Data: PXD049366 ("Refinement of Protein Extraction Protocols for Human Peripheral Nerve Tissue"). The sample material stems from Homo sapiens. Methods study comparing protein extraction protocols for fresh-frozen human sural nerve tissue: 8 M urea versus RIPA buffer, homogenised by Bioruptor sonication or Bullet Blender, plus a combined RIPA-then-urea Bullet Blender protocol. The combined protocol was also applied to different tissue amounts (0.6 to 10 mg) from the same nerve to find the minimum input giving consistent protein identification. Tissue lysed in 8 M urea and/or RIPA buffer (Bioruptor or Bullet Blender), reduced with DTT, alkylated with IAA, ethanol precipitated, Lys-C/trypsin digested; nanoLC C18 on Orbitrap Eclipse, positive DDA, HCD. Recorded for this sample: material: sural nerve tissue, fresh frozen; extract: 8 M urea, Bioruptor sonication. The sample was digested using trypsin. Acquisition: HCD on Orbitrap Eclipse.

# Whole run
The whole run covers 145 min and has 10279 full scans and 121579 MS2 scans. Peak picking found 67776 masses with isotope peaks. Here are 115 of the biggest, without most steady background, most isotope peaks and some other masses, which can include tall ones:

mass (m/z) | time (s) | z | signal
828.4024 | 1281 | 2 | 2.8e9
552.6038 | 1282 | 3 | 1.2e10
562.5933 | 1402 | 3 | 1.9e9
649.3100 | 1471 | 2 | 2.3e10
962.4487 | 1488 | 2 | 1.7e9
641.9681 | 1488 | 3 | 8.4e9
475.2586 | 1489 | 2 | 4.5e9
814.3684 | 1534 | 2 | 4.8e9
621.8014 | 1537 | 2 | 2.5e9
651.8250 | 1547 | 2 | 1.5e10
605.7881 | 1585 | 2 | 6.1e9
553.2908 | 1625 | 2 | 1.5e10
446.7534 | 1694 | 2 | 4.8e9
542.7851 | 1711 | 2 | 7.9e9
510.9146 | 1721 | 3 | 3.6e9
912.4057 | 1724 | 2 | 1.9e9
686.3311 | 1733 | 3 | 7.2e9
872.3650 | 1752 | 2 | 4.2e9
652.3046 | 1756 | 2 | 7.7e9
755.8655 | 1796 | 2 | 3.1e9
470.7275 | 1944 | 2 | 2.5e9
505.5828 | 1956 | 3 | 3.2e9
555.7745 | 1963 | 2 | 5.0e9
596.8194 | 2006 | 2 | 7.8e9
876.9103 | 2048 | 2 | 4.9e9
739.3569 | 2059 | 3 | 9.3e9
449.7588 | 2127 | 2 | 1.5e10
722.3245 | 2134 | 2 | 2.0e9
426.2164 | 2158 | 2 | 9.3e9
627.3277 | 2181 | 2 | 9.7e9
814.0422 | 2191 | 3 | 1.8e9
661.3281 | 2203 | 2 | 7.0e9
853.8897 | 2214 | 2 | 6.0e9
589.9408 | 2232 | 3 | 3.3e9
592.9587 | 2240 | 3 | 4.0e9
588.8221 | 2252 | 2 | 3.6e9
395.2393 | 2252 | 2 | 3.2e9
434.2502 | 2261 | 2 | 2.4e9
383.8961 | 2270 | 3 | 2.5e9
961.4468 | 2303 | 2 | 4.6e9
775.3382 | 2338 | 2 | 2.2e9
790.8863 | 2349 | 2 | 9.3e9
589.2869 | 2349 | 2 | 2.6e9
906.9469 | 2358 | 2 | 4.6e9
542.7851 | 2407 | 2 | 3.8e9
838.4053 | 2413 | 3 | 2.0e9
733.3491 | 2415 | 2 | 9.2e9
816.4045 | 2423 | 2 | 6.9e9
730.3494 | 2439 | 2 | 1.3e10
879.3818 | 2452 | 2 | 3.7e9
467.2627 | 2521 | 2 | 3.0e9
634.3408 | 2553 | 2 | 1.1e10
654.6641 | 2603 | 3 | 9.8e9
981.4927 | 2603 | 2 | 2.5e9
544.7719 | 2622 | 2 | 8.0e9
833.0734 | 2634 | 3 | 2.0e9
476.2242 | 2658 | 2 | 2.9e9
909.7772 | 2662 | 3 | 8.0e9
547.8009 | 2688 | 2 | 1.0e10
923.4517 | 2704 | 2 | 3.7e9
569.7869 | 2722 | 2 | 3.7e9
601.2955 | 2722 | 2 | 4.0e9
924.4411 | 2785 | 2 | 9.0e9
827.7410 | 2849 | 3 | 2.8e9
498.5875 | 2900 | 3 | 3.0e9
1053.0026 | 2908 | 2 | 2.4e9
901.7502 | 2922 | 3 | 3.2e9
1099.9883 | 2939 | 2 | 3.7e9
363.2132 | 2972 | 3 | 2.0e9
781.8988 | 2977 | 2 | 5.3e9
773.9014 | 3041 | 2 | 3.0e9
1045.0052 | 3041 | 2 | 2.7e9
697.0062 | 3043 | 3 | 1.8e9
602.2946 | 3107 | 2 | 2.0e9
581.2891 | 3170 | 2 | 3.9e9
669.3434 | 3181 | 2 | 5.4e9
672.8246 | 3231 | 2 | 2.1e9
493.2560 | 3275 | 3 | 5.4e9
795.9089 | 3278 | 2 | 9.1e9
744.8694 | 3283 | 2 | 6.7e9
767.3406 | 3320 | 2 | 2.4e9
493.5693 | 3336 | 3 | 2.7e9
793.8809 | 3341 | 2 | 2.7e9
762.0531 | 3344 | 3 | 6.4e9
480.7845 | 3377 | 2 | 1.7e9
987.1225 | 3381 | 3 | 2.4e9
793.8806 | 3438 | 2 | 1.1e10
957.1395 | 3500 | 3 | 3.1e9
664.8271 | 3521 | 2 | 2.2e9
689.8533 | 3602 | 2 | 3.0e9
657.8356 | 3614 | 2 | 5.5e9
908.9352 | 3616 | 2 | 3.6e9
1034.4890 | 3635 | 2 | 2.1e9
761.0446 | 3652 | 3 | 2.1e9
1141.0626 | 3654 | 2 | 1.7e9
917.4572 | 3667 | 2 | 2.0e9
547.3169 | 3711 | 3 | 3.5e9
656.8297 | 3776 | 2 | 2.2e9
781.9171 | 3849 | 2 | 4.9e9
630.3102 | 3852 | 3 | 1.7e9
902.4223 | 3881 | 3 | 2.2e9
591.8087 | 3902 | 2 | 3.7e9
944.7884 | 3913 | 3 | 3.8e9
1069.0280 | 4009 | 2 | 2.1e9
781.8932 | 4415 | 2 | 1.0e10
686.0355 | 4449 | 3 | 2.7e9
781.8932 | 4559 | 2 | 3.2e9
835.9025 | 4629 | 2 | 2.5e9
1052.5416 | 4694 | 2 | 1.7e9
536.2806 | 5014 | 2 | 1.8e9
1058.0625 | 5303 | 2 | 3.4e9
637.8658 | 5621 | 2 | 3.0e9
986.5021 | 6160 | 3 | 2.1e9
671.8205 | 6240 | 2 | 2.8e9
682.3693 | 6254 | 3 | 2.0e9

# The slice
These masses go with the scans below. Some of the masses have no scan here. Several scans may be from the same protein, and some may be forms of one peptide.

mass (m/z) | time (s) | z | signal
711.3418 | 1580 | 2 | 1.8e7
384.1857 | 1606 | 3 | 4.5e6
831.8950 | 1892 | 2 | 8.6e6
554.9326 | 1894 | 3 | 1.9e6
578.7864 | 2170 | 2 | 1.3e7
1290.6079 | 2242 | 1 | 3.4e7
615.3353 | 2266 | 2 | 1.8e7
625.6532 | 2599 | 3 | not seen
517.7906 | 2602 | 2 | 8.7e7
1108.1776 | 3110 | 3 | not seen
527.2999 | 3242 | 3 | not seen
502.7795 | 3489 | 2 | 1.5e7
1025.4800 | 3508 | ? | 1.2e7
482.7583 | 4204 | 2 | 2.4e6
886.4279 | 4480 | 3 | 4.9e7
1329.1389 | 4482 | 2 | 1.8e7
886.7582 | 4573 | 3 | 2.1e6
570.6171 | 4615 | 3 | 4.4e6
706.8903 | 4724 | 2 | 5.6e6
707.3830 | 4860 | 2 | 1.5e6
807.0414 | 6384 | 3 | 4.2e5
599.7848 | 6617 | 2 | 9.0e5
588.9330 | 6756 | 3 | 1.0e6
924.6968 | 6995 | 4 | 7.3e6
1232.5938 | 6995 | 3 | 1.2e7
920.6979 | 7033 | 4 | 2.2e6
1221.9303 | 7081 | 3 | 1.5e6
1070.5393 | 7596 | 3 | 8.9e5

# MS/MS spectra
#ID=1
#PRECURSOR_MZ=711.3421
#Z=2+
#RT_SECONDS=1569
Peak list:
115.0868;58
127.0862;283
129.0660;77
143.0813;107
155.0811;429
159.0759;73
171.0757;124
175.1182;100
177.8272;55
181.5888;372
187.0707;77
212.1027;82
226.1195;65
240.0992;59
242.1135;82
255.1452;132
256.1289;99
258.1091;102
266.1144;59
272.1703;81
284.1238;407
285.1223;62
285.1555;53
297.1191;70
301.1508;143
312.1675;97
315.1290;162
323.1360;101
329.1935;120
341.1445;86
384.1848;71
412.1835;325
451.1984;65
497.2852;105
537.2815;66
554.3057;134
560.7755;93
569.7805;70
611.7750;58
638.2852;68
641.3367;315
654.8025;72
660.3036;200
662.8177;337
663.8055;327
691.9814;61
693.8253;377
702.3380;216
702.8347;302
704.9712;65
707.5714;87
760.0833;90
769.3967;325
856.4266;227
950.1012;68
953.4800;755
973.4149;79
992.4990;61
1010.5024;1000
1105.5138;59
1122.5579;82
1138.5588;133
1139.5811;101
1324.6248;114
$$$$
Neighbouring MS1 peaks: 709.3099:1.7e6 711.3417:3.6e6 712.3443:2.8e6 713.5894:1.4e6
Rank 1: PGEQGPSGASGPAGPR (99%)
Source protein: Collagen alpha-1(I) chain (COL1A1, P02452)
Labelled peaks:
- a2, 127.09
- internal GA, 129.07
- b2, 155.08
- internal AS, 159.08
- y1, 175.12
- internal GE, 187.07
- internal GPA, 226.12
- internal EQ-H2O, 240.10
- internal GPS, 242.11
- y2-NH3, 255.15
- a3, 256.13
- internal EQ, 258.11
- b3-H2O, 266.11
- y2, 272.17
- b3, 284.12
- internal GEQ-H2O, 297.12
- y3-NH3, 312.17
- internal GEQ, 315.13
- y3, 329.19
- a4, 384.18
- b4, 412.18
- b5-H2O, 451.20
- y5, 497.29
- y6-NH3, 537.28
- y6, 554.31
- y13-H2O++, 560.78
- y13++, 569.78
- y7, 641.34
- y15++, 662.82
- precursor-H2O++, 702.34
- precursor-NH3++, 702.83
- y9, 769.40
- y10, 856.43
- y11, 953.48
- y12-H2O, 992.50
- y12, 1010.50
- y13, 1138.56
- y15, 1324.62

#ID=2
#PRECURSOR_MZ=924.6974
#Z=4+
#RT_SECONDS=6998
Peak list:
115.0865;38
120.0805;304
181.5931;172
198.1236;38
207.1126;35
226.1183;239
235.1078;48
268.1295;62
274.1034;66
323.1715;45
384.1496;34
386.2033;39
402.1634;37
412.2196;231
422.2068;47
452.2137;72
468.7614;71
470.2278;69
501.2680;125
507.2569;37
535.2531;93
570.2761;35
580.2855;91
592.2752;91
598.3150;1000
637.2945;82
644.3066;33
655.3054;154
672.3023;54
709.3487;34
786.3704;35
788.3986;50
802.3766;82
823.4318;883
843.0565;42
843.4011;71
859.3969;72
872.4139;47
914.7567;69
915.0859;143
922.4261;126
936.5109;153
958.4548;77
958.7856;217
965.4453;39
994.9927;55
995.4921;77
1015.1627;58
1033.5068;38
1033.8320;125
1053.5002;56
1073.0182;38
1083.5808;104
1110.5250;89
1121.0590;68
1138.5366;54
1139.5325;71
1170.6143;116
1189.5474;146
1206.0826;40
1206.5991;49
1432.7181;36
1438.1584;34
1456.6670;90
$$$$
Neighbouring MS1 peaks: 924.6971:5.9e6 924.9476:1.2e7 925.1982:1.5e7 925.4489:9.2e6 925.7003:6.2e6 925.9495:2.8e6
Rank 1: TGDAGPVGPP[Oxidation]GPP[Oxidation]GPP[Oxidation]GPPGPPSAGFDFSFLPQPPQEK (35%)
Source protein: Collagen alpha-1(I) chain (COL1A1, P02452), if the peptide is right
Labelled peaks:
- imm. F, 120.08
- internal PQ-CO, 198.12
- internal FS-CO, 207.11
- internal PQ, 226.12
- internal FS, 235.11
- internal GPP[Oxidation], 268.13
- b3, 274.10
- internal PQP, 323.17
- b5-H2O, 384.15
- y3-H2O, 386.20
- b5, 402.16
- y7++, 412.22
- internal P[Oxidation]GPPG, 422.21
- internal PPQE, 452.21
- y8++, 468.76
- y4, 501.27
- internal PGPPSA, 507.26
- internal PP[Oxidation]GPP[Oxidation]G, 535.25
- y5, 598.32
- b8-H2O, 637.29
- b8, 655.31
- y6-NH3, 709.35
- y7, 823.43
- b11, 922.43
- y8, 936.51
- y18++, 994.99
- y18++ 13C, 995.49
- y9, 1083.58
- y10, 1170.61
- b14, 1189.55
- y12, 1432.72
- b17, 1456.67

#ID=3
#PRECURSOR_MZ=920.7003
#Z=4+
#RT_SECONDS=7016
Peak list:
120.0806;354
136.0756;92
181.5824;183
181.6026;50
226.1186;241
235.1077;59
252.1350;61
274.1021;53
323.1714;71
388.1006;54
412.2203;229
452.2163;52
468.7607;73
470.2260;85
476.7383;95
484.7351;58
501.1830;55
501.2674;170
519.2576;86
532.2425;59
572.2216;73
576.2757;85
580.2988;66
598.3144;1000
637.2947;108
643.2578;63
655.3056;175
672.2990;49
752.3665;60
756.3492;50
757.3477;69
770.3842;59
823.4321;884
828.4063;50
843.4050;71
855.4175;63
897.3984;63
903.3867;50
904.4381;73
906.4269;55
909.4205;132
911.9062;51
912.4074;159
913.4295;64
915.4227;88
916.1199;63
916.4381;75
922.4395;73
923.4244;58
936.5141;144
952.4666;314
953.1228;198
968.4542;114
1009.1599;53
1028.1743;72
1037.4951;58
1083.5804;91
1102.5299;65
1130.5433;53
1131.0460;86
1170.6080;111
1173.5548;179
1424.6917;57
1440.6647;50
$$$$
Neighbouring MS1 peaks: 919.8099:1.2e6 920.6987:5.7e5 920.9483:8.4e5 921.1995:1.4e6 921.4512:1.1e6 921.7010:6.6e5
Rank 1: TGDAGPVGPPGPP[Oxidation]GPPGPP[Oxidation]GPPSAGFDFSFLPQPPQEK (10%) or TGDAGPVGPPGPP[Oxidation]GPP[Oxidation]GPPGPPSAGFDFSFLPQPPQEK (10%) or TGDAGPVGPP[Oxidation]GPPGPPGPP[Oxidation]GPPSAGFDFSFLPQPPQEK (5%) or TGDAGPVGPP[Oxidation]GPPGPP[Oxidation]GPPGPPSAGFDFSFLPQPPQEK (5%)
Source protein: Collagen alpha-1(I) chain (COL1A1, P02452), if the peptide is right
Labelled peaks, assuming the first:
- imm. F, 120.08
- internal PQ, 226.12
- internal FS, 235.11
- internal GPP, 252.14
- b3, 274.10
- internal PQP, 323.17
- y7++, 412.22
- internal PPQE, 452.22
- y8++, 468.76
- y4, 501.27
- internal PPGPP[Oxidation]G, 519.26
- y5-H2O, 580.30
- y5, 598.31
- b8-H2O, 637.29
- b8, 655.31
- b9, 752.37
- y7, 823.43
- b11, 906.43
- precursor-NH3++++, 916.44
- y8, 936.51
- y9, 1083.58
- y10, 1170.61
- b14, 1173.55
- b17, 1424.69

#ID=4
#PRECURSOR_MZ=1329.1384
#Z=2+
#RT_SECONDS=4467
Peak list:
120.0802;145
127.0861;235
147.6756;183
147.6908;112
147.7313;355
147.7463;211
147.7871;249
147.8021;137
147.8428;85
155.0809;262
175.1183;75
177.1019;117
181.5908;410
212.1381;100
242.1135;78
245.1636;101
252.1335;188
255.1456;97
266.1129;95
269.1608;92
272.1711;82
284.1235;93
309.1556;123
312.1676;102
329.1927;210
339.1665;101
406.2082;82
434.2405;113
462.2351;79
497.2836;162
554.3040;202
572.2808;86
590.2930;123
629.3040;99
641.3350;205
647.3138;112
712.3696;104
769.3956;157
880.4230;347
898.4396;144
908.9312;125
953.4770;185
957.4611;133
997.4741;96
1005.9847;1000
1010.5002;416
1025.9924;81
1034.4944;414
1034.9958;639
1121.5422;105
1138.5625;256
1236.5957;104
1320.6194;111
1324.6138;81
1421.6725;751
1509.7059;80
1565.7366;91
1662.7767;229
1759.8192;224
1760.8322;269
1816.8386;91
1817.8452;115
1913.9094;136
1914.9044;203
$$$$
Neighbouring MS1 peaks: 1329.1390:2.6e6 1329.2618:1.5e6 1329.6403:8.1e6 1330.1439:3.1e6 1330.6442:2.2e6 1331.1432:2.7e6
Compared with scan 1, this peptide measures about 1235.59 Da heavier. Shared peaks include that scan's y5, y6, y7, y9, y11, y12, y13 and y15.
Rank 1: GFSGLQGPPGPPGSPGEQGPSGASGPAGPR (99%)
Source protein: Collagen alpha-1(I) chain (COL1A1, P02452)
Labelled peaks:
- imm. F, 120.08
- internal GP-CO, 127.09
- internal GP, 155.08
- y1, 175.12
- a2, 177.10
- internal PGS, 242.11
- internal GPP, 252.13
- y2-NH3, 255.15
- internal PGE-H2O, 266.11
- y2, 272.17
- internal PGE, 284.12
- internal GPPG, 309.16
- y3-NH3, 312.17
- y3, 329.19
- internal PPGS, 339.17
- internal PGPPG, 406.21
- a5, 434.24
- b5, 462.24
- y5, 497.28
- y6, 554.30
- b6-H2O, 572.28
- b6, 590.29
- b7-H2O, 629.30
- y7, 641.34
- b7, 647.31
- y8, 712.37
- y9, 769.40
- y20++, 880.42
- b10, 898.44
- y21++, 908.93
- y11, 953.48
- y22++, 957.46
- y23-NH3++, 997.47
- y23++, 1005.98
- y12, 1010.50
- y24-NH3++, 1025.99
- y24++, 1034.49
- y24++ 13C, 1035.00
- y13-NH3, 1121.54
- y13, 1138.56
- b14, 1236.60
- precursor-NH3++, 1320.62
- y15, 1324.61
- y16, 1421.67
- y18, 1565.74
- y19, 1662.78
- y20, 1759.82
- y20 13C, 1760.83
- y21, 1816.84
- y21 13C, 1817.85
- y22, 1913.91
- y22 13C, 1914.90

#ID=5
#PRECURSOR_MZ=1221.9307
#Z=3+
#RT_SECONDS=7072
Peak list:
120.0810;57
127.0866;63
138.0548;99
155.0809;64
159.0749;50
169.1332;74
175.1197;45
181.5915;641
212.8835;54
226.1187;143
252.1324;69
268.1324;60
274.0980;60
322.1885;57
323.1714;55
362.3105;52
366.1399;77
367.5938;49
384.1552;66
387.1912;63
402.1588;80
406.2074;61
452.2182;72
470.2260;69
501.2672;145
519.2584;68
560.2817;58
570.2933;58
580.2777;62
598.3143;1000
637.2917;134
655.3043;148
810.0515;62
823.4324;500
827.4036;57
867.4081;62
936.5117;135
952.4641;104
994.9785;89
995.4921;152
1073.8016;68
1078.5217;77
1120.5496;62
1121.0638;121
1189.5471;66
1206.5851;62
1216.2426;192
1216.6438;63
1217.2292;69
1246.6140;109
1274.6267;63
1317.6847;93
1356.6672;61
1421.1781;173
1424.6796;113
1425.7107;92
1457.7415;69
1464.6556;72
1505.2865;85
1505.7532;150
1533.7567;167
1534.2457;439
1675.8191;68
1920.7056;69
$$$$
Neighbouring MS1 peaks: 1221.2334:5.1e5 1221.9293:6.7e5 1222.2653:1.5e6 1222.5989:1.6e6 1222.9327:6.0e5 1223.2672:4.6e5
Rank 1: TGDAGPVGPP[Oxidation]GPPGPPGPPGPPSAGFDFSFLPQPPQEK (15%) or TGDAGPVGPPGPP[Oxidation]GPPGPPGPPSAGFDFSFLPQPPQEK (15%)
Source protein: Collagen alpha-1(I) chain (COL1A1, P02452), if the peptide is right
Labelled peaks, assuming the first:
- imm. F, 120.08
- internal GP-CO, 127.09
- internal GP, 155.08
- b2, 159.07
- internal PQ, 226.12
- internal GPP, 252.13
- b3, 274.10
- internal PQP, 323.17
- b5-H2O, 384.16
- y3-NH3, 387.19
- b5, 402.16
- internal PGPPG, 406.21
- y4, 501.27
- internal PP[Oxidation]GPPG, 519.26
- b7-H2O, 580.28
- y5, 598.31
- b8-H2O, 637.29
- b8, 655.30
- y7, 823.43
- y8, 936.51
- y18++, 994.98
- y21++, 1120.55
- precursor-NH3+++, 1216.24
- y25++, 1274.63
- y11, 1317.68
- b17, 1424.68
- y31++, 1533.76
- y31++ 13C, 1534.25
- b20, 1675.82

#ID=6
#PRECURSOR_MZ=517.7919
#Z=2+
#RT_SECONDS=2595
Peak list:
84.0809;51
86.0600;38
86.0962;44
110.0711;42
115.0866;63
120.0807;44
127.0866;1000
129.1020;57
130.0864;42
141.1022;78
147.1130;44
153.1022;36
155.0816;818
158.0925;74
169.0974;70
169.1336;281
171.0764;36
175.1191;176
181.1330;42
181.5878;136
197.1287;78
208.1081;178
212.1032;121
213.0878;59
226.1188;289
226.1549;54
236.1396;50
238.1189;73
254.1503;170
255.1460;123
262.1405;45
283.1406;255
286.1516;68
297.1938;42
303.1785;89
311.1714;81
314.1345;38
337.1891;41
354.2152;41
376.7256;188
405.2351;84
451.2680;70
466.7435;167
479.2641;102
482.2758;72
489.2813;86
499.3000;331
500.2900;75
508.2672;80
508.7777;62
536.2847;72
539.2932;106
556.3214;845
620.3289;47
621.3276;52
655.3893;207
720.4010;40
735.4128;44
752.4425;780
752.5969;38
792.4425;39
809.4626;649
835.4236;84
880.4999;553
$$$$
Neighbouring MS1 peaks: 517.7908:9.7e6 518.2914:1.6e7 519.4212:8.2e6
Rank 1: GPAGPVGPVGAR (99%)
Source protein: Collagen alpha-1(I) chain (COL1A1, P02452)
Labelled peaks:
- a2, 127.09
- internal PA-CO, 141.10
- b2, 155.08
- y1-NH3, 158.09
- internal PA, 169.10
- internal PV-CO, 169.13
- y1, 175.12
- internal PV, 197.13
- b3-H2O, 208.11
- b3, 226.12
- internal GPV, 254.15
- a4, 255.15
- b4, 283.14
- y3-NH3, 286.15
- y3, 303.18
- internal GPVG, 311.17
- y8++, 376.73
- y9++, 405.24
- a6, 451.27
- b6, 479.26
- y5-NH3, 482.28
- y11++, 489.28
- y5, 499.30
- b7, 536.28
- y6-NH3, 539.29
- y6, 556.32
- y7, 655.39
- y8-NH3, 735.41
- y8, 752.44
- y9-NH3, 792.44
- y9, 809.46
- y10, 880.50

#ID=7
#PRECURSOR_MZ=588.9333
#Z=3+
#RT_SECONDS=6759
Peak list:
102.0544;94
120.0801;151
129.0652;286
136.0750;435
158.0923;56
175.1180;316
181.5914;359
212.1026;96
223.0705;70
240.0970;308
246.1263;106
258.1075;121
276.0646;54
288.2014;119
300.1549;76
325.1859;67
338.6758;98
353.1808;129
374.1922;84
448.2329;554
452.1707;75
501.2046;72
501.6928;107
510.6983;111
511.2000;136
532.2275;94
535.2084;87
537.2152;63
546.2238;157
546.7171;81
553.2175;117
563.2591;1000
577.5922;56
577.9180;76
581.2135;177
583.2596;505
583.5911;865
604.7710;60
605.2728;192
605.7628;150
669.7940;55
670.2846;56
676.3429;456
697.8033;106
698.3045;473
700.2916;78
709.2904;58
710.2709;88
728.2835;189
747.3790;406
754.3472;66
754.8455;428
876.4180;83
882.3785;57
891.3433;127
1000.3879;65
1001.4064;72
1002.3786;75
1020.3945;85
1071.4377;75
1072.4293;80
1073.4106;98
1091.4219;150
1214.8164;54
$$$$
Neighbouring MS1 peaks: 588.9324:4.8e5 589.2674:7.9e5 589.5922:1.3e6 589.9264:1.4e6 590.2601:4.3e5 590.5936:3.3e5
Rank 1: EQLGEFYEALDC[Carbamidomethyl]LR, carrying a sodium ion in place of a proton (+21.982 Da) at an undetermined site (90%)
Source protein: Alpha-1-acid glycoprotein 1 (ORM1, P02763)
Labelled peaks:
- a1, 102.05
- imm. F, 120.08
- imm. Y, 136.08
- y1-NH3, 158.09
- y1, 175.12
- b2-H2O, 240.10
- b2, 258.11
- internal DC[Carbamidomethyl], 276.06
- y2, 288.20
- internal ALD, 300.15
- y5++, 338.68
- b3-H2O, 353.18
- y6++, 374.19
- y3, 448.23
- y4, 563.26
- precursor-NH3+++, 583.26
- precursor-NH3+++ 13C, 583.59
- y5, 676.34
- y11++, 697.80
- y6, 747.38
- y12++, 754.35
- y7, 876.42
- b8-H2O, 1000.39
- b9-H2O, 1071.44
- b9-NH3, 1072.43

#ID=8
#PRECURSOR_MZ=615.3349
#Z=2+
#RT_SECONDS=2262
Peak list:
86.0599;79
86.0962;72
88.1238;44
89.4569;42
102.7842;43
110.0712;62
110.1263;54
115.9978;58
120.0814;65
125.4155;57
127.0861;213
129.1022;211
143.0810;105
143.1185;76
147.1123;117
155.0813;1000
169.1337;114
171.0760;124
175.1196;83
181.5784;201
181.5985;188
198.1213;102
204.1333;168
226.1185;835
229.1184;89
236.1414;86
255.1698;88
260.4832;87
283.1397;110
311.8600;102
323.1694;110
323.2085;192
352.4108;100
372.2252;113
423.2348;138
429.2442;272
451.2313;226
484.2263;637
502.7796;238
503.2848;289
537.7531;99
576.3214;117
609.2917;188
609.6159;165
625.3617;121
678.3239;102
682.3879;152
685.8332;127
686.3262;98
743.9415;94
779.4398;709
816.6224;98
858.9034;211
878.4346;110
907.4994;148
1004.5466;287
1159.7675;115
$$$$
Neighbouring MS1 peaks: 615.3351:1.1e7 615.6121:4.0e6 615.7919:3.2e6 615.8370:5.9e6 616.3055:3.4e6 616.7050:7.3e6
Rank 1: PGAPGAPGPVGPAGK (99%)
Source protein: Collagen alpha-1(I) chain (COL1A1, P02452)
Labelled peaks:
- a2, 127.09
- y1-H2O, 129.10
- y1, 147.11
- b2, 155.08
- a3, 198.12
- y2, 204.13
- b3, 226.12
- internal GAPG, 283.14
- b4, 323.17
- y4, 372.23
- a6, 423.23
- y5, 429.24
- b6, 451.23
- y12++, 502.78
- y12++ 13C, 503.28
- y7, 625.36
- y8, 682.39
- y9, 779.44
- y11, 907.50
- y12, 1004.55

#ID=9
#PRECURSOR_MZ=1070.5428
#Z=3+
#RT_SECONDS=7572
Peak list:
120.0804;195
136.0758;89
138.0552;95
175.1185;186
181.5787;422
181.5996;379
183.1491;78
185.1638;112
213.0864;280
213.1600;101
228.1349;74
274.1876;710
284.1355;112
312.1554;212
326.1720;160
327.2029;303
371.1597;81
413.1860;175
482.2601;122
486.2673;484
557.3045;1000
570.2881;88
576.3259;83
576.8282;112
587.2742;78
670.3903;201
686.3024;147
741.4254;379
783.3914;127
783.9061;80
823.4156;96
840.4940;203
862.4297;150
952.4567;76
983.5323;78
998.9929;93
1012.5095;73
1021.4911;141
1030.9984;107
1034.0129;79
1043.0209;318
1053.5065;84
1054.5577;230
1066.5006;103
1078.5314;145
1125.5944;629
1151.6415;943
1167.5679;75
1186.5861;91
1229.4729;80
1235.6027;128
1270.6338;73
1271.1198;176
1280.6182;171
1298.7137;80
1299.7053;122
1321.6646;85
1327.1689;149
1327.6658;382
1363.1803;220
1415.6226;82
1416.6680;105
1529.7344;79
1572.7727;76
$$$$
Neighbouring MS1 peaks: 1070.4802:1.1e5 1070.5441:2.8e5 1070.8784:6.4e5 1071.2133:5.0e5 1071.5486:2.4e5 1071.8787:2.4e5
Rank 1: VINLPLDSMAAPWETGDTFPDVVAIAPDVR (99%)
Source protein: N-acetylmuramoyl-L-alanine amidase (PGLYRP2, Q96PD5)
Labelled peaks:
- imm. F, 120.08
- y1, 175.12
- a2, 185.16
- internal PD, 213.09
- b2, 213.16
- internal IN, 228.13
- y2, 274.19
- internal PDV, 312.16
- internal PLD, 326.17
- b3, 327.20
- internal PDVVA, 482.26
- y4, 486.27
- y5, 557.30
- y11++, 576.33
- y11++ 13C, 576.83
- y6, 670.39
- y7, 741.43
- y8, 840.49
- b9, 983.53
- y19-H2O++, 1034.01
- y19++, 1043.02
- b10, 1054.56
- y20++, 1078.53
- b11, 1125.59
- y11, 1151.64
- y24++, 1280.62
- y12, 1298.71

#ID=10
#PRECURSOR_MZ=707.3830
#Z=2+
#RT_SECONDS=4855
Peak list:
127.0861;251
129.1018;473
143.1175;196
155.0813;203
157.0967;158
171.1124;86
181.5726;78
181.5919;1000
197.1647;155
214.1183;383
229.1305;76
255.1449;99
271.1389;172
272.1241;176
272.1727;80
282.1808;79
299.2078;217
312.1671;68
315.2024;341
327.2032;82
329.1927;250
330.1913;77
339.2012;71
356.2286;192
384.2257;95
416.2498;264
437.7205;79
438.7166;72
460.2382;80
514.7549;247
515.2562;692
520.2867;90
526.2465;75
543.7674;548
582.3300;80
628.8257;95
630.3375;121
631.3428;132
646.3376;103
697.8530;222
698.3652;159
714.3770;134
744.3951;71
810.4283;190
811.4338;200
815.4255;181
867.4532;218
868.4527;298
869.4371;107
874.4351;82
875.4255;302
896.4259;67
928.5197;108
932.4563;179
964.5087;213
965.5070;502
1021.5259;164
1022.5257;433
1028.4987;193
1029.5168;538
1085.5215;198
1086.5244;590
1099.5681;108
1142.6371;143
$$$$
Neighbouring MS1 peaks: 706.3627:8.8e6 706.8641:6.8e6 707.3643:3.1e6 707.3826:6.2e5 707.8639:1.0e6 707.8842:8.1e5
Rank 1: DGVLTLANN[Deamidated]VTPAK (65%) or DGVLTLAN[Deamidated]NVTPAK (15%)
Source protein: Microtubule-associated protein 4 (MAP4, P27816), if the peptide is right
Labelled peaks, assuming the first:
- y1-H2O, 129.10
- b3, 272.12
- y3, 315.20
- y4, 416.25
- y6, 630.34
- precursor-H2O++, 698.37
- y7, 744.40
- y8, 815.43
- y9, 928.52
- b11, 1099.57
- y11, 1142.64

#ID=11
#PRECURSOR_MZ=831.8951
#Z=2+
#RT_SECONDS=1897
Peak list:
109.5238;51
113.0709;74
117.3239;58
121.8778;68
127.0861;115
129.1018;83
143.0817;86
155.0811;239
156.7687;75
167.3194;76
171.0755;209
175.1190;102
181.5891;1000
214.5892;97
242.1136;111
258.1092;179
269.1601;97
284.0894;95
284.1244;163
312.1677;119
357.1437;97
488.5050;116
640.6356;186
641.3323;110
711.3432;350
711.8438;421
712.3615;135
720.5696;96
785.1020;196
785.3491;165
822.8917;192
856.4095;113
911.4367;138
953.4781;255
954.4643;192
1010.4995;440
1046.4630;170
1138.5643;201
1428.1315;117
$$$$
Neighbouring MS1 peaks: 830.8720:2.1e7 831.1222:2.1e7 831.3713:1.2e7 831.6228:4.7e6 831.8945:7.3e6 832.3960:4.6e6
Against scan 1, this peptide measures about 241.11 Da heavier. The peaks in common include scan 1's b2, y1, y7, y11, y12 and y13.
Rank 1: PGSPGEQGPSGASGPAGPR (90%)
Source protein: Collagen alpha-1(I) chain (COL1A1, P02452)
Labelled peaks:
- a2, 127.09
- b2, 155.08
- y1, 175.12
- b3, 242.11
- internal PGE, 284.12
- y3-NH3, 312.17
- y7, 641.33
- y16++, 711.34
- y16++ 13C, 711.84
- precursor-H2O++, 822.89
- y11, 953.48
- y12, 1010.50
- y13, 1138.56

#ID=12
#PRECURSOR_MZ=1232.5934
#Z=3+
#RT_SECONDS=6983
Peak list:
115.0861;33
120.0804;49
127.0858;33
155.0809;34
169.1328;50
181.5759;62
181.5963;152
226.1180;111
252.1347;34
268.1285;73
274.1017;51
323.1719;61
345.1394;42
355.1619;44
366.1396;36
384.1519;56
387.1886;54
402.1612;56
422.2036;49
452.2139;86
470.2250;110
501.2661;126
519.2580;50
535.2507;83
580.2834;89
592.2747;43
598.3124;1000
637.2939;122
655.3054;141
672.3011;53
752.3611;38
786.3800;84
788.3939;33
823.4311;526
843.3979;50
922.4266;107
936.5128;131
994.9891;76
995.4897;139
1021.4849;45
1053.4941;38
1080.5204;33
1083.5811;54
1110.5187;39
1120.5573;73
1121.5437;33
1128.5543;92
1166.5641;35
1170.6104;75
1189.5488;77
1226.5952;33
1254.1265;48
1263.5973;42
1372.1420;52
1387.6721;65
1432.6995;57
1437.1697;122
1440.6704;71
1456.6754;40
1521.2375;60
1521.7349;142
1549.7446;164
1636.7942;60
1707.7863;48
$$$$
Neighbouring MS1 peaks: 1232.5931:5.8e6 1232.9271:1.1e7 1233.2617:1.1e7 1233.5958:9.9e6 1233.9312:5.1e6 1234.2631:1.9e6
Rank 1: TGDAGPVGPP[Oxidation]GPP[Oxidation]GPPGPP[Oxidation]GPPSAGFDFSFLPQPPQEK (25%) or TGDAGPVGPP[Oxidation]GPP[Oxidation]GPP[Oxidation]GPPGPPSAGFDFSFLPQPPQEK (10%)
Source protein: Collagen alpha-1(I) chain (COL1A1, P02452), if the peptide is right
Labelled peaks, assuming the first:
- imm. F, 120.08
- internal GP-CO, 127.09
- internal GP, 155.08
- internal PQ, 226.12
- internal GPP, 252.13
- internal GPP[Oxidation], 268.13
- b3, 274.10
- internal PQP, 323.17
- b4, 345.14
- internal PQE, 355.16
- b5-H2O, 384.15
- y3-NH3, 387.19
- b5, 402.16
- internal P[Oxidation]GPPG, 422.20
- internal PPQE, 452.21
- y4, 501.27
- internal PP[Oxidation]GPPG, 519.26
- internal PP[Oxidation]GPP[Oxidation]G, 535.25
- y5, 598.31
- b8-H2O, 637.29
- b8, 655.31
- b9, 752.36
- y7, 823.43
- b11, 922.43
- y8, 936.51
- y18++, 994.99
- y18++ 13C, 995.49
- y9, 1083.58
- y21++, 1128.55
- y10, 1170.61
- b14, 1189.55
- precursor-H2O+++, 1226.60
- y24++, 1254.13
- y27++, 1387.67
- y12, 1432.70
- b17, 1440.67
- y30++, 1521.24
- y30++ 13C, 1521.73
- y31++, 1549.74
- y14, 1636.79
- b20, 1707.79

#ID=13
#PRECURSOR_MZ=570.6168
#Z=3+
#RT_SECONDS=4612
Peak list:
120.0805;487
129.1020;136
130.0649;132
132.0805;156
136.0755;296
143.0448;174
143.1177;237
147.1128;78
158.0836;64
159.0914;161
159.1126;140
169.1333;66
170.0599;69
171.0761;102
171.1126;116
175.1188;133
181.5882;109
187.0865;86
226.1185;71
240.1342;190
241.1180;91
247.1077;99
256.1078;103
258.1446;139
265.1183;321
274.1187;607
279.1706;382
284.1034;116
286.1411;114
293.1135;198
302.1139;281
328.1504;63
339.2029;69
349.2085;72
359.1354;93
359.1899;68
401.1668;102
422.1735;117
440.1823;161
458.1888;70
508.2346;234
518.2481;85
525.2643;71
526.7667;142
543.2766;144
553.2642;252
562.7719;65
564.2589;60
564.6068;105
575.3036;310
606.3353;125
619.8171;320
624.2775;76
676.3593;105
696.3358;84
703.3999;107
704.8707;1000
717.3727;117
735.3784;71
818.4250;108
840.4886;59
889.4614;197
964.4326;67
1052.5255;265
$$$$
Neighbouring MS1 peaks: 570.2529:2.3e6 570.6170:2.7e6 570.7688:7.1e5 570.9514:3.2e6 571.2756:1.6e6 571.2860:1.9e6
Rank 1: N[Deamidated]WGLSVYADKPETTK (98%)
Source protein: Alpha-1-acid glycoprotein 1 (ORM1, P02763)
Labelled peaks:
- y1-H2O, 129.10
- imm. Y, 136.08
- internal GL-CO, 143.12
- y1, 147.11
- imm. W, 159.09
- internal GL, 171.11
- internal GLS-H2O, 240.13
- internal GLS, 258.14
- a2, 274.12
- b2-H2O, 284.10
- b2, 302.11
- internal PET, 328.15
- y3, 349.21
- b3, 359.14
- y9-NH3++, 518.25
- y9++, 526.77
- y5, 575.30
- y11++, 619.82
- y12++, 676.36
- y6, 703.40
- y13++, 704.87
- y7, 818.43
- y8, 889.46
- y9, 1052.53

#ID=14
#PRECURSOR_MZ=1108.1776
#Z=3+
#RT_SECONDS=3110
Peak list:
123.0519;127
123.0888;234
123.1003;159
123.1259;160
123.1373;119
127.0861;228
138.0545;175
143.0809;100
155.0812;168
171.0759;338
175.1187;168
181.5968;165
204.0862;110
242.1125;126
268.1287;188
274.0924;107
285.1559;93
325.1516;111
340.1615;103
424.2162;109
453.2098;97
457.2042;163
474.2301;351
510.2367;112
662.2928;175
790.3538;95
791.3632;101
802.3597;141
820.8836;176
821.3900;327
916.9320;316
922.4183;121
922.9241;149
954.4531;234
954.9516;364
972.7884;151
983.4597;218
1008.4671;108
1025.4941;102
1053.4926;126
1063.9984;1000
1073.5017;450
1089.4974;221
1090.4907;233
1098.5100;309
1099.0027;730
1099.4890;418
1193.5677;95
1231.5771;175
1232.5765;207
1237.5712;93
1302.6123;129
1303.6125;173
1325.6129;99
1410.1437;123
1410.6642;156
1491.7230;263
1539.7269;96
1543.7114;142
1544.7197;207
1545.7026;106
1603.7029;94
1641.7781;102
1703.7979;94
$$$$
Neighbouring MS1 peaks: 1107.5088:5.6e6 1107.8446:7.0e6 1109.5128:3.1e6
Rank 1: RVEVSEDFGVGQEITSYTAQEPDTFMEQ[Deamidated]K as its M+1 isotope (15%) or RVEVSEDFGVGQEITSYTAQEPDTFMEQK as its M+2 isotope (10%) or RVEVSEDFGVGQEITSYTAQ[Deamidated]EPDTFMEQK as its M+1 isotope (10%)
Source protein: Cadherin-1 (CDH1, P12830), if the peptide is right
Labelled peaks, assuming the first:
- b9++, 510.24
- b20-NH3++, 1090.49
- b20++, 1099.00
- b12, 1303.61

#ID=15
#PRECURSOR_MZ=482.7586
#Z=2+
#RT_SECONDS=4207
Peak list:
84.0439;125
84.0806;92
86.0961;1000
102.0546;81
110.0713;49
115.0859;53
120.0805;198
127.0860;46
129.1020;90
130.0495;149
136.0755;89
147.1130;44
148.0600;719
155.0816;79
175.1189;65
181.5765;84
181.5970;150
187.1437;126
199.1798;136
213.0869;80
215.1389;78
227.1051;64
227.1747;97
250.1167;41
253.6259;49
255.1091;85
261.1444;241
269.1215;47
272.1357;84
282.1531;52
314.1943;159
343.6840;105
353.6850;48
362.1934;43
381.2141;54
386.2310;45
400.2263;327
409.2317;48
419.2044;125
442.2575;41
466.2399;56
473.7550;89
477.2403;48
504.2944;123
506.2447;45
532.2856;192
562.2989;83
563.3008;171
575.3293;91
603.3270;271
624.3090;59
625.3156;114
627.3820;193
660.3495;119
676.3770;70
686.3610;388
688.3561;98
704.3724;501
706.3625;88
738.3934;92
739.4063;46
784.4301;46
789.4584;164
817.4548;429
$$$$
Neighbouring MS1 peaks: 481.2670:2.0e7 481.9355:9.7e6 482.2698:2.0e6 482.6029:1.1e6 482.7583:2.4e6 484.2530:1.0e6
Rank 1: RDFIATLE (99%)
Source protein: Microtubule-associated protein 4 (MAP4, P27816)
Labelled peaks:
- imm. E-H2O, 84.04
- imm. L/I, 86.10
- imm. E, 102.05
- imm. F, 120.08
- y1-H2O, 130.05
- y1, 148.06
- internal TL-CO, 187.14
- internal TL, 215.14
- b2-NH3, 255.11
- y2, 261.14
- b2, 272.14
- b6-H2O++, 343.68
- y3, 362.19
- b7-H2O++, 400.23
- b7++, 409.23
- b3, 419.20
- precursor-H2O++, 473.76
- a4, 504.29
- b4, 532.29
- a5, 575.33
- b5, 603.33
- a6, 676.38
- b6-H2O, 686.36
- b6, 704.37
- a7, 789.46
- b7, 817.45

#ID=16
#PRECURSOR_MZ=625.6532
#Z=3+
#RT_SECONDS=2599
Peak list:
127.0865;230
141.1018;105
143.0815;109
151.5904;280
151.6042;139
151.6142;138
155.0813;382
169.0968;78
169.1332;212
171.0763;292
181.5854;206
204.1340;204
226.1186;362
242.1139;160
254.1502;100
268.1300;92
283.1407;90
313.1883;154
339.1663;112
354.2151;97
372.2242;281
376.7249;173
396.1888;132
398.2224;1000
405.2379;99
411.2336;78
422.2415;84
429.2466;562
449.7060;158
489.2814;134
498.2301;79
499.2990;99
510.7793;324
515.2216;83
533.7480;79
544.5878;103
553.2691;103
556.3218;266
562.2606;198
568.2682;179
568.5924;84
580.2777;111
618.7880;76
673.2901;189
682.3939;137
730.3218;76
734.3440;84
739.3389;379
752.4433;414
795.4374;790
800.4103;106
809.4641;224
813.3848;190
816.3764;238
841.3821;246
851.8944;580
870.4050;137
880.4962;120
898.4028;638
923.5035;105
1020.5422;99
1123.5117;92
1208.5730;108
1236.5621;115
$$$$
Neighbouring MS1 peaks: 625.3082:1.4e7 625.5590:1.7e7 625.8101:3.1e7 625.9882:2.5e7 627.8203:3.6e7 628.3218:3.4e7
Compared with scan 6, the neutral mass is about 840.37 Da heavier. Shared peaks include scan 6's y5, y6, y8, y8++, y9, y9++, y10 and y11++. Moved by the same mass: scan 6's b4 to 1123.51 (b13 here).
Rank 1: GDRGETGPAGPAGPVGPVGAR (90%)
Source protein: Collagen alpha-1(I) chain (COL1A1, P02452)
Labelled peaks:
- internal GPA, 226.12
- internal GPV, 254.15
- internal GPAG, 283.14
- y8++, 376.72
- y9++, 405.24
- internal PAGPV, 422.24
- b10++, 449.71
- y11++, 489.28
- b11++, 498.23
- y5, 499.30
- b5, 515.22
- b12++, 533.75
- y6, 556.32
- b13++, 562.26
- b7, 673.29
- y8, 752.44
- y9, 809.46
- a9, 813.38
- b9, 841.38
- a10, 870.41
- y10, 880.50
- b10, 898.40
- b13, 1123.51

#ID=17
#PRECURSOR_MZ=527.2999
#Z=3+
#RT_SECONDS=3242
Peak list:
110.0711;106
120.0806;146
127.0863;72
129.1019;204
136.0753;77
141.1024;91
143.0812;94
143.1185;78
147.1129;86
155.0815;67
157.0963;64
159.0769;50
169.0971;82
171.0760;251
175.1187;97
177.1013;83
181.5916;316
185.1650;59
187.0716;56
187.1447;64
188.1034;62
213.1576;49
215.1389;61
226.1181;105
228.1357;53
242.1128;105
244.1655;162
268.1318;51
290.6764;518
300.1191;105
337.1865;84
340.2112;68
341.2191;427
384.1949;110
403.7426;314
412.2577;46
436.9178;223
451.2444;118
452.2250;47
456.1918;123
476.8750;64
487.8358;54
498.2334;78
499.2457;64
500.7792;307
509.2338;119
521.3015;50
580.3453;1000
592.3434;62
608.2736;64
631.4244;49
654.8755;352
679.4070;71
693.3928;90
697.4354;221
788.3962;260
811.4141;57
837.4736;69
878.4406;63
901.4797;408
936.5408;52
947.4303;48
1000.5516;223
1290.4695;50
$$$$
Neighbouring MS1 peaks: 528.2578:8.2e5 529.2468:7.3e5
Rank 1: KPM[Oxidation]SLASGLVPAAPPK (99%)
Source protein: Microtubule-associated protein 4 (MAP4, P27816)
Labelled peaks:
- y1-H2O, 129.10
- internal PA-CO, 141.10
- internal AA, 143.08
- y1, 147.11
- internal AS, 159.08
- internal PA, 169.10
- internal LV-CO, 185.17
- internal LV, 213.16
- y2, 244.17
- y6++, 290.68
- internal PAAP, 337.19
- y7++, 340.21
- y3, 341.22
- y4, 412.26
- b9++, 451.24
- b10++, 500.78
- precursor-H2O+++, 521.30
- y6, 580.35
- y7, 679.41
- b8, 788.40
- b9, 901.48
- b10, 1000.55

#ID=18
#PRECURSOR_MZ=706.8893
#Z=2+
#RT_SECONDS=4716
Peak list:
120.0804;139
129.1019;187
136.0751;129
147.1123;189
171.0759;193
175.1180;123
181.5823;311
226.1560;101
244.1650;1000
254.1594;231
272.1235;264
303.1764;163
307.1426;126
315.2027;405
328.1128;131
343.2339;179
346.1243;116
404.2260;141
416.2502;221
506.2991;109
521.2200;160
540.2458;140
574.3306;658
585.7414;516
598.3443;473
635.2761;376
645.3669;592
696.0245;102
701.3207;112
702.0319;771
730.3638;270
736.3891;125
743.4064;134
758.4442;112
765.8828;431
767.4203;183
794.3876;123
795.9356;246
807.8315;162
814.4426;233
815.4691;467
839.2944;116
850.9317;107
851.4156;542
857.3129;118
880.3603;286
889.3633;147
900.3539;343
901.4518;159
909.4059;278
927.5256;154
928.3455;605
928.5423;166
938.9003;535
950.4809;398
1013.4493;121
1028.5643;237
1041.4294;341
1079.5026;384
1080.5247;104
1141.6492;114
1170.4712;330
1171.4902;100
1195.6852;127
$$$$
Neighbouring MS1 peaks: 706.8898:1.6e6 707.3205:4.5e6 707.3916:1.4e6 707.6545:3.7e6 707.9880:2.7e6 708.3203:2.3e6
Rank 1: DGVLTLANNVTPAK (90%)
Source protein: Microtubule-associated protein 4 (MAP4, P27816)
Labelled peaks:
- y1-H2O, 129.10
- y1, 147.11
- b3, 272.12
- y3, 315.20
- y4, 416.25
- y7, 743.41
- y8, 814.44
- y9, 927.53
- y10, 1028.56
- y11, 1141.65

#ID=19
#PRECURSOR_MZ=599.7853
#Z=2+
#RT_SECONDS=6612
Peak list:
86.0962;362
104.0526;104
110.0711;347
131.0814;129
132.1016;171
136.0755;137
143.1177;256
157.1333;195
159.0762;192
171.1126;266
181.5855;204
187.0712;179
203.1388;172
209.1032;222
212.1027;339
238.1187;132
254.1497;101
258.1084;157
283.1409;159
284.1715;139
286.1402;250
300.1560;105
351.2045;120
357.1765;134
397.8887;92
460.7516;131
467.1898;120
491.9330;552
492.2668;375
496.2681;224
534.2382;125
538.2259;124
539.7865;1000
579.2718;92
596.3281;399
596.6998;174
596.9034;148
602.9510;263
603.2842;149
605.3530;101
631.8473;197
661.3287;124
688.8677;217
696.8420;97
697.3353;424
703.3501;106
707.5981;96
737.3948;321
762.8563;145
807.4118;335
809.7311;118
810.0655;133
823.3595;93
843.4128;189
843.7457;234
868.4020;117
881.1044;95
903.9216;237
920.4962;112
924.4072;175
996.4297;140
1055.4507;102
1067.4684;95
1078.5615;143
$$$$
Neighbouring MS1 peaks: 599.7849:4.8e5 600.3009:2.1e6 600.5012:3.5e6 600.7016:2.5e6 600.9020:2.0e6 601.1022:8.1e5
Rank 1: unassigned

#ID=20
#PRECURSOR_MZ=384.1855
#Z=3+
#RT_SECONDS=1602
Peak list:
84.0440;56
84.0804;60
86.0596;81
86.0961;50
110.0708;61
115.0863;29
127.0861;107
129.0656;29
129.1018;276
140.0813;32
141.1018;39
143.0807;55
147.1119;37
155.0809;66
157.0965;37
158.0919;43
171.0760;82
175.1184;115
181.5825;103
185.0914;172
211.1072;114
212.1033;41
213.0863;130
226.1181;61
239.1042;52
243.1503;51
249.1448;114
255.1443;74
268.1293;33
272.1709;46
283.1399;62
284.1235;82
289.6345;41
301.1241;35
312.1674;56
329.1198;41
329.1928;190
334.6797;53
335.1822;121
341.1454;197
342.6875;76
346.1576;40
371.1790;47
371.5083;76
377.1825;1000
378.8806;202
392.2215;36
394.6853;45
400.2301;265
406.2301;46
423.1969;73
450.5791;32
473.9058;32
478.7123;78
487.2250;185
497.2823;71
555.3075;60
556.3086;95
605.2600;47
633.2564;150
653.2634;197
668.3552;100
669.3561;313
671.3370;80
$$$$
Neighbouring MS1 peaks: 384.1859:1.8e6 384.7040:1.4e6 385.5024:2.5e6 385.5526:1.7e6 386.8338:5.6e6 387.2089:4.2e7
Rank 1: GPGGPGGPGGPMGR (55%)
Source protein: RNA-binding protein EWS (EWSR1, Q01844), if the peptide is right
Labelled peaks:
- a2, 127.09
- b2, 155.08
- y1-NH3, 158.09
- y1, 175.12
- b3, 212.10
- y3-NH3, 346.16
- b6, 423.20

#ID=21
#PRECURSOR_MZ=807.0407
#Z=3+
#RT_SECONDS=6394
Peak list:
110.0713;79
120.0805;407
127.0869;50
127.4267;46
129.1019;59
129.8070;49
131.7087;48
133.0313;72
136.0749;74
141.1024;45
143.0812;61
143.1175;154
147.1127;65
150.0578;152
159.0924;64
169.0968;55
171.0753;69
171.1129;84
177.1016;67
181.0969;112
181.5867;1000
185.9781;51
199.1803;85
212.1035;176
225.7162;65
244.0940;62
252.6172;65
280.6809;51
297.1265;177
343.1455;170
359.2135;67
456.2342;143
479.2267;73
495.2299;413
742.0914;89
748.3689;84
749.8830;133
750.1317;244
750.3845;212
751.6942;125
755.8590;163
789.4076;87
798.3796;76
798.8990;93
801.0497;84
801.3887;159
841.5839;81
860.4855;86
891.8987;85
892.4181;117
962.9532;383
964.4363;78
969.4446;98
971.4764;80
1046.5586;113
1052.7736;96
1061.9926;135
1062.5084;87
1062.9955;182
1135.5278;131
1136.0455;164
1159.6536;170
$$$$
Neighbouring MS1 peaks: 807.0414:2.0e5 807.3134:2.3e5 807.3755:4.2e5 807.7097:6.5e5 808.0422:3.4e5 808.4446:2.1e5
Rank 1: GISEDSHLESLQDVGQSAAPTFM (80%)
Source protein: Microtubule-associated protein 4 (MAP4, P27816), if the peptide is right
Labelled peaks:
- imm. H, 110.07
- imm. F, 120.08
- a2, 143.12
- y1, 150.06
- b2, 171.11
- y2, 297.13
- y4, 495.23
- b14++, 755.86
- precursor-H2O+++, 801.05
- precursor-H2O+++ 13C, 801.39
- b17++, 891.90
- b19++, 962.95
- b21++, 1061.99
- b22++, 1135.53

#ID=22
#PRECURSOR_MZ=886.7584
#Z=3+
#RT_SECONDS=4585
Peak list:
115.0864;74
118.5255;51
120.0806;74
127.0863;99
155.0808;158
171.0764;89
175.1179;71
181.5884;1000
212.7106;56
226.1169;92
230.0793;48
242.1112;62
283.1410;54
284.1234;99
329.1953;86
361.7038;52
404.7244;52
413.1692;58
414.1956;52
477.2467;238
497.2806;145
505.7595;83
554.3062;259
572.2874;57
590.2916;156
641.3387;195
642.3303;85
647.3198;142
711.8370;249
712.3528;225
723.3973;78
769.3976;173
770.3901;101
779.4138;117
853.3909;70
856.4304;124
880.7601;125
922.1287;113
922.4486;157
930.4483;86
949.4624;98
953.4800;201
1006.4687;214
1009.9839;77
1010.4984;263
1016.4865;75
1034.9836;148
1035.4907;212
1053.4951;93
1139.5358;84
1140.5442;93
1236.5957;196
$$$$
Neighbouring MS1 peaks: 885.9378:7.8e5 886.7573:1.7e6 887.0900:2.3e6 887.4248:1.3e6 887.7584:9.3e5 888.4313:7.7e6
Relative to scan 4, this peptide measures about 0.99 Da heavier. Recurring here: scan 4's y1, y3, y5, y6, y7, y9, y11 and y12. Moved by the same mass, divided by the ion's charge: scan 4's y13 to 1139.54, y23++ to 1006.47, y24++ to 1034.98.
Rank 1: GFSGLQGPPGPPGSPGEQ[Deamidated]GPSGASGPAGPR (90%)
Source protein: Collagen alpha-1(I) chain (COL1A1, P02452)
Labelled peaks:
- imm. F, 120.08
- internal GP-CO, 127.09
- internal GP, 155.08
- y1, 175.12
- internal GPA, 226.12
- internal QGP, 283.14
- internal PGE, 284.12
- y3, 329.20
- internal PGEQ[Deamidated], 413.17
- y11++, 477.25
- y5, 497.28
- y12++, 505.76
- y6, 554.31
- b6-H2O, 572.29
- b6, 590.29
- y7, 641.34
- b7, 647.32
- y16++, 711.84
- y9, 769.40
- y10, 856.43
- precursor-H2O+++, 880.76
- y11, 953.48
- y23++, 1006.47
- y12, 1010.50
- y24++, 1034.98
- y24++ 13C, 1035.49
- y13, 1139.54
- y13 13C, 1140.54
- b14, 1236.60

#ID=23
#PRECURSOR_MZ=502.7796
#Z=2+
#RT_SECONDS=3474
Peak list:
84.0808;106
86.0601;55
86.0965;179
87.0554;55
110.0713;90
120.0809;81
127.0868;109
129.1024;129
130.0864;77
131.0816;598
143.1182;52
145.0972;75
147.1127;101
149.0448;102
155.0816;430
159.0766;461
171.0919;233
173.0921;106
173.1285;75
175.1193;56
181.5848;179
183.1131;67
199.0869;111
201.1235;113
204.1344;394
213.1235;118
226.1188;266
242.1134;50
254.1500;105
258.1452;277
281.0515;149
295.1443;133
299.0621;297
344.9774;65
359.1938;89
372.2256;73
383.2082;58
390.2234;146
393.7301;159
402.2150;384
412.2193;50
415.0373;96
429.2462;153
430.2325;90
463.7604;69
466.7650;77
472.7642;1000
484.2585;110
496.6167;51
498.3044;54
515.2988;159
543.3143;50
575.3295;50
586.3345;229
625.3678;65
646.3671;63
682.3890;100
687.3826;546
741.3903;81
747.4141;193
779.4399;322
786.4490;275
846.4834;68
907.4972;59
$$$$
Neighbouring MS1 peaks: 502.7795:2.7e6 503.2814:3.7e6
Relative to scan 8, the neutral mass is about 225.11 Da lighter. Shared peaks include scan 8's y1, y2, y4, y5, y7, y8, y9 and y11. Moved by the same mass, divided by the ion's charge: scan 8's y12++ to 390.22 (y9++ here).
Rank 1: PGAPGPVGPAGK (99%)
Source protein: Collagen alpha-1(I) chain (COL1A1, P02452)
Labelled peaks:
- imm. K-NH3, 84.08
- a2, 127.09
- y1-H2O, 129.10
- y1-NH3, 130.09
- y1, 147.11
- b2, 155.08
- y2, 204.13
- b3, 226.12
- internal GPV, 254.15
- y3-NH3, 258.15
- y4, 372.23
- y9++, 390.22
- y5-NH3, 412.22
- y5, 429.25
- y7, 625.37
- y8, 682.39
- y9, 779.44
- y11, 907.50

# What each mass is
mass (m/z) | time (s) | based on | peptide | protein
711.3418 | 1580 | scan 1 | PGEQGPSGASGPAGPR | COL1A1
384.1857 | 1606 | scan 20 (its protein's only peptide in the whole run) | GPGGPGGPGGPMGR (uncertain) | EWSR1, if the peptide is right (rests on one peptide)
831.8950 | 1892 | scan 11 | PGSPGEQGPSGASGPAGPR | COL1A1
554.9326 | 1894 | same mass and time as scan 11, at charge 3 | PGSPGEQGPSGASGPAGPR | COL1A1
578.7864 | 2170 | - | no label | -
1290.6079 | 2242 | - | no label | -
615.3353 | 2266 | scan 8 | PGAPGAPGPVGPAGK | COL1A1
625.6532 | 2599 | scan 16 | GDRGETGPAGPAGPVGPVGAR | COL1A1
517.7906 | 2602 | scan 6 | GPAGPVGPVGAR | COL1A1
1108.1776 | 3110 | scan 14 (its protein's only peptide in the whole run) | RVEVSEDFGVGQEITSYTAQEPDTFMEQ[Deamidated]K as its M+1 isotope (only a guess) | CDH1, if the peptide is right (rests on one peptide)
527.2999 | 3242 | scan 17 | KPM[Oxidation]SLASGLVPAAPPK | MAP4
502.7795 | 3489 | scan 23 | PGAPGPVGPAGK | COL1A1
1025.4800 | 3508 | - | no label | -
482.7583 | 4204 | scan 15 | RDFIATLE | MAP4
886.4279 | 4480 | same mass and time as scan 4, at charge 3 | GFSGLQGPPGPPGSPGEQGPSGASGPAGPR | COL1A1
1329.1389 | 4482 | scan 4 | GFSGLQGPPGPPGSPGEQGPSGASGPAGPR | COL1A1
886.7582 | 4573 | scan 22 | GFSGLQGPPGPPGSPGEQ[Deamidated]GPSGASGPAGPR | COL1A1
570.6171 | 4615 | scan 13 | N[Deamidated]WGLSVYADKPETTK | ORM1
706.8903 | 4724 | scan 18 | DGVLTLANNVTPAK | MAP4
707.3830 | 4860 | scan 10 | DGVLTLANN[Deamidated]VTPAK (uncertain) | MAP4, if the peptide is right
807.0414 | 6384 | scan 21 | GISEDSHLESLQDVGQSAAPTFM (uncertain) | MAP4, if the peptide is right
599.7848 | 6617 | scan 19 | no label | -
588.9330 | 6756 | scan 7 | EQLGEFYEALDC[Carbamidomethyl]LR + a sodium ion in place of a proton (+21.982 Da) (site open) | ORM1
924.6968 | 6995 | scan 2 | TGDAGPVGPP[Oxidation]GPP[Oxidation]GPP[Oxidation]GPPGPPSAGFDFSFLPQPPQEK (only a guess) | COL1A1, if the peptide is right
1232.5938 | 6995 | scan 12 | TGDAGPVGPP[Oxidation]GPP[Oxidation]GPPGPP[Oxidation]GPPSAGFDFSFLPQPPQEK (only a guess) | COL1A1, if the peptide is right
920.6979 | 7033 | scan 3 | TGDAGPVGPPGPP[Oxidation]GPPGPP[Oxidation]GPPSAGFDFSFLPQPPQEK (only a guess) | COL1A1, if the peptide is right
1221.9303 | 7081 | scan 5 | TGDAGPVGPP[Oxidation]GPPGPPGPPGPPSAGFDFSFLPQPPQEK (only a guess) | COL1A1, if the peptide is right
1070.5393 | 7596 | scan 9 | VINLPLDSMAAPWETGDTFPDVVAIAPDVR | PGLYRP2

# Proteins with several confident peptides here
- Scans 1, 4, 6, 8, 11, 16, 22 and 23: 7 peptides of Collagen alpha-1(I) chain (COL1A1, P02452). These scans cover residues 1048-1062, 1064-1084 and 1112-1141 of its 1464 residues. Scans 2, 3, 5 and 12 may belong here too.
- Scans 7 and 13: 2 peptides of Alpha-1-acid glycoprotein 1 (ORM1, P02763). These scans cover residues 139-167 of its 201 residues.
- Scans 15, 17 and 18: 3 peptides of Microtubule-associated protein 4 (MAP4, P27816). These scans cover residues 23-30, 561-574 and 739-754 of its 1152 residues. Scans 10 and 21 may belong here too.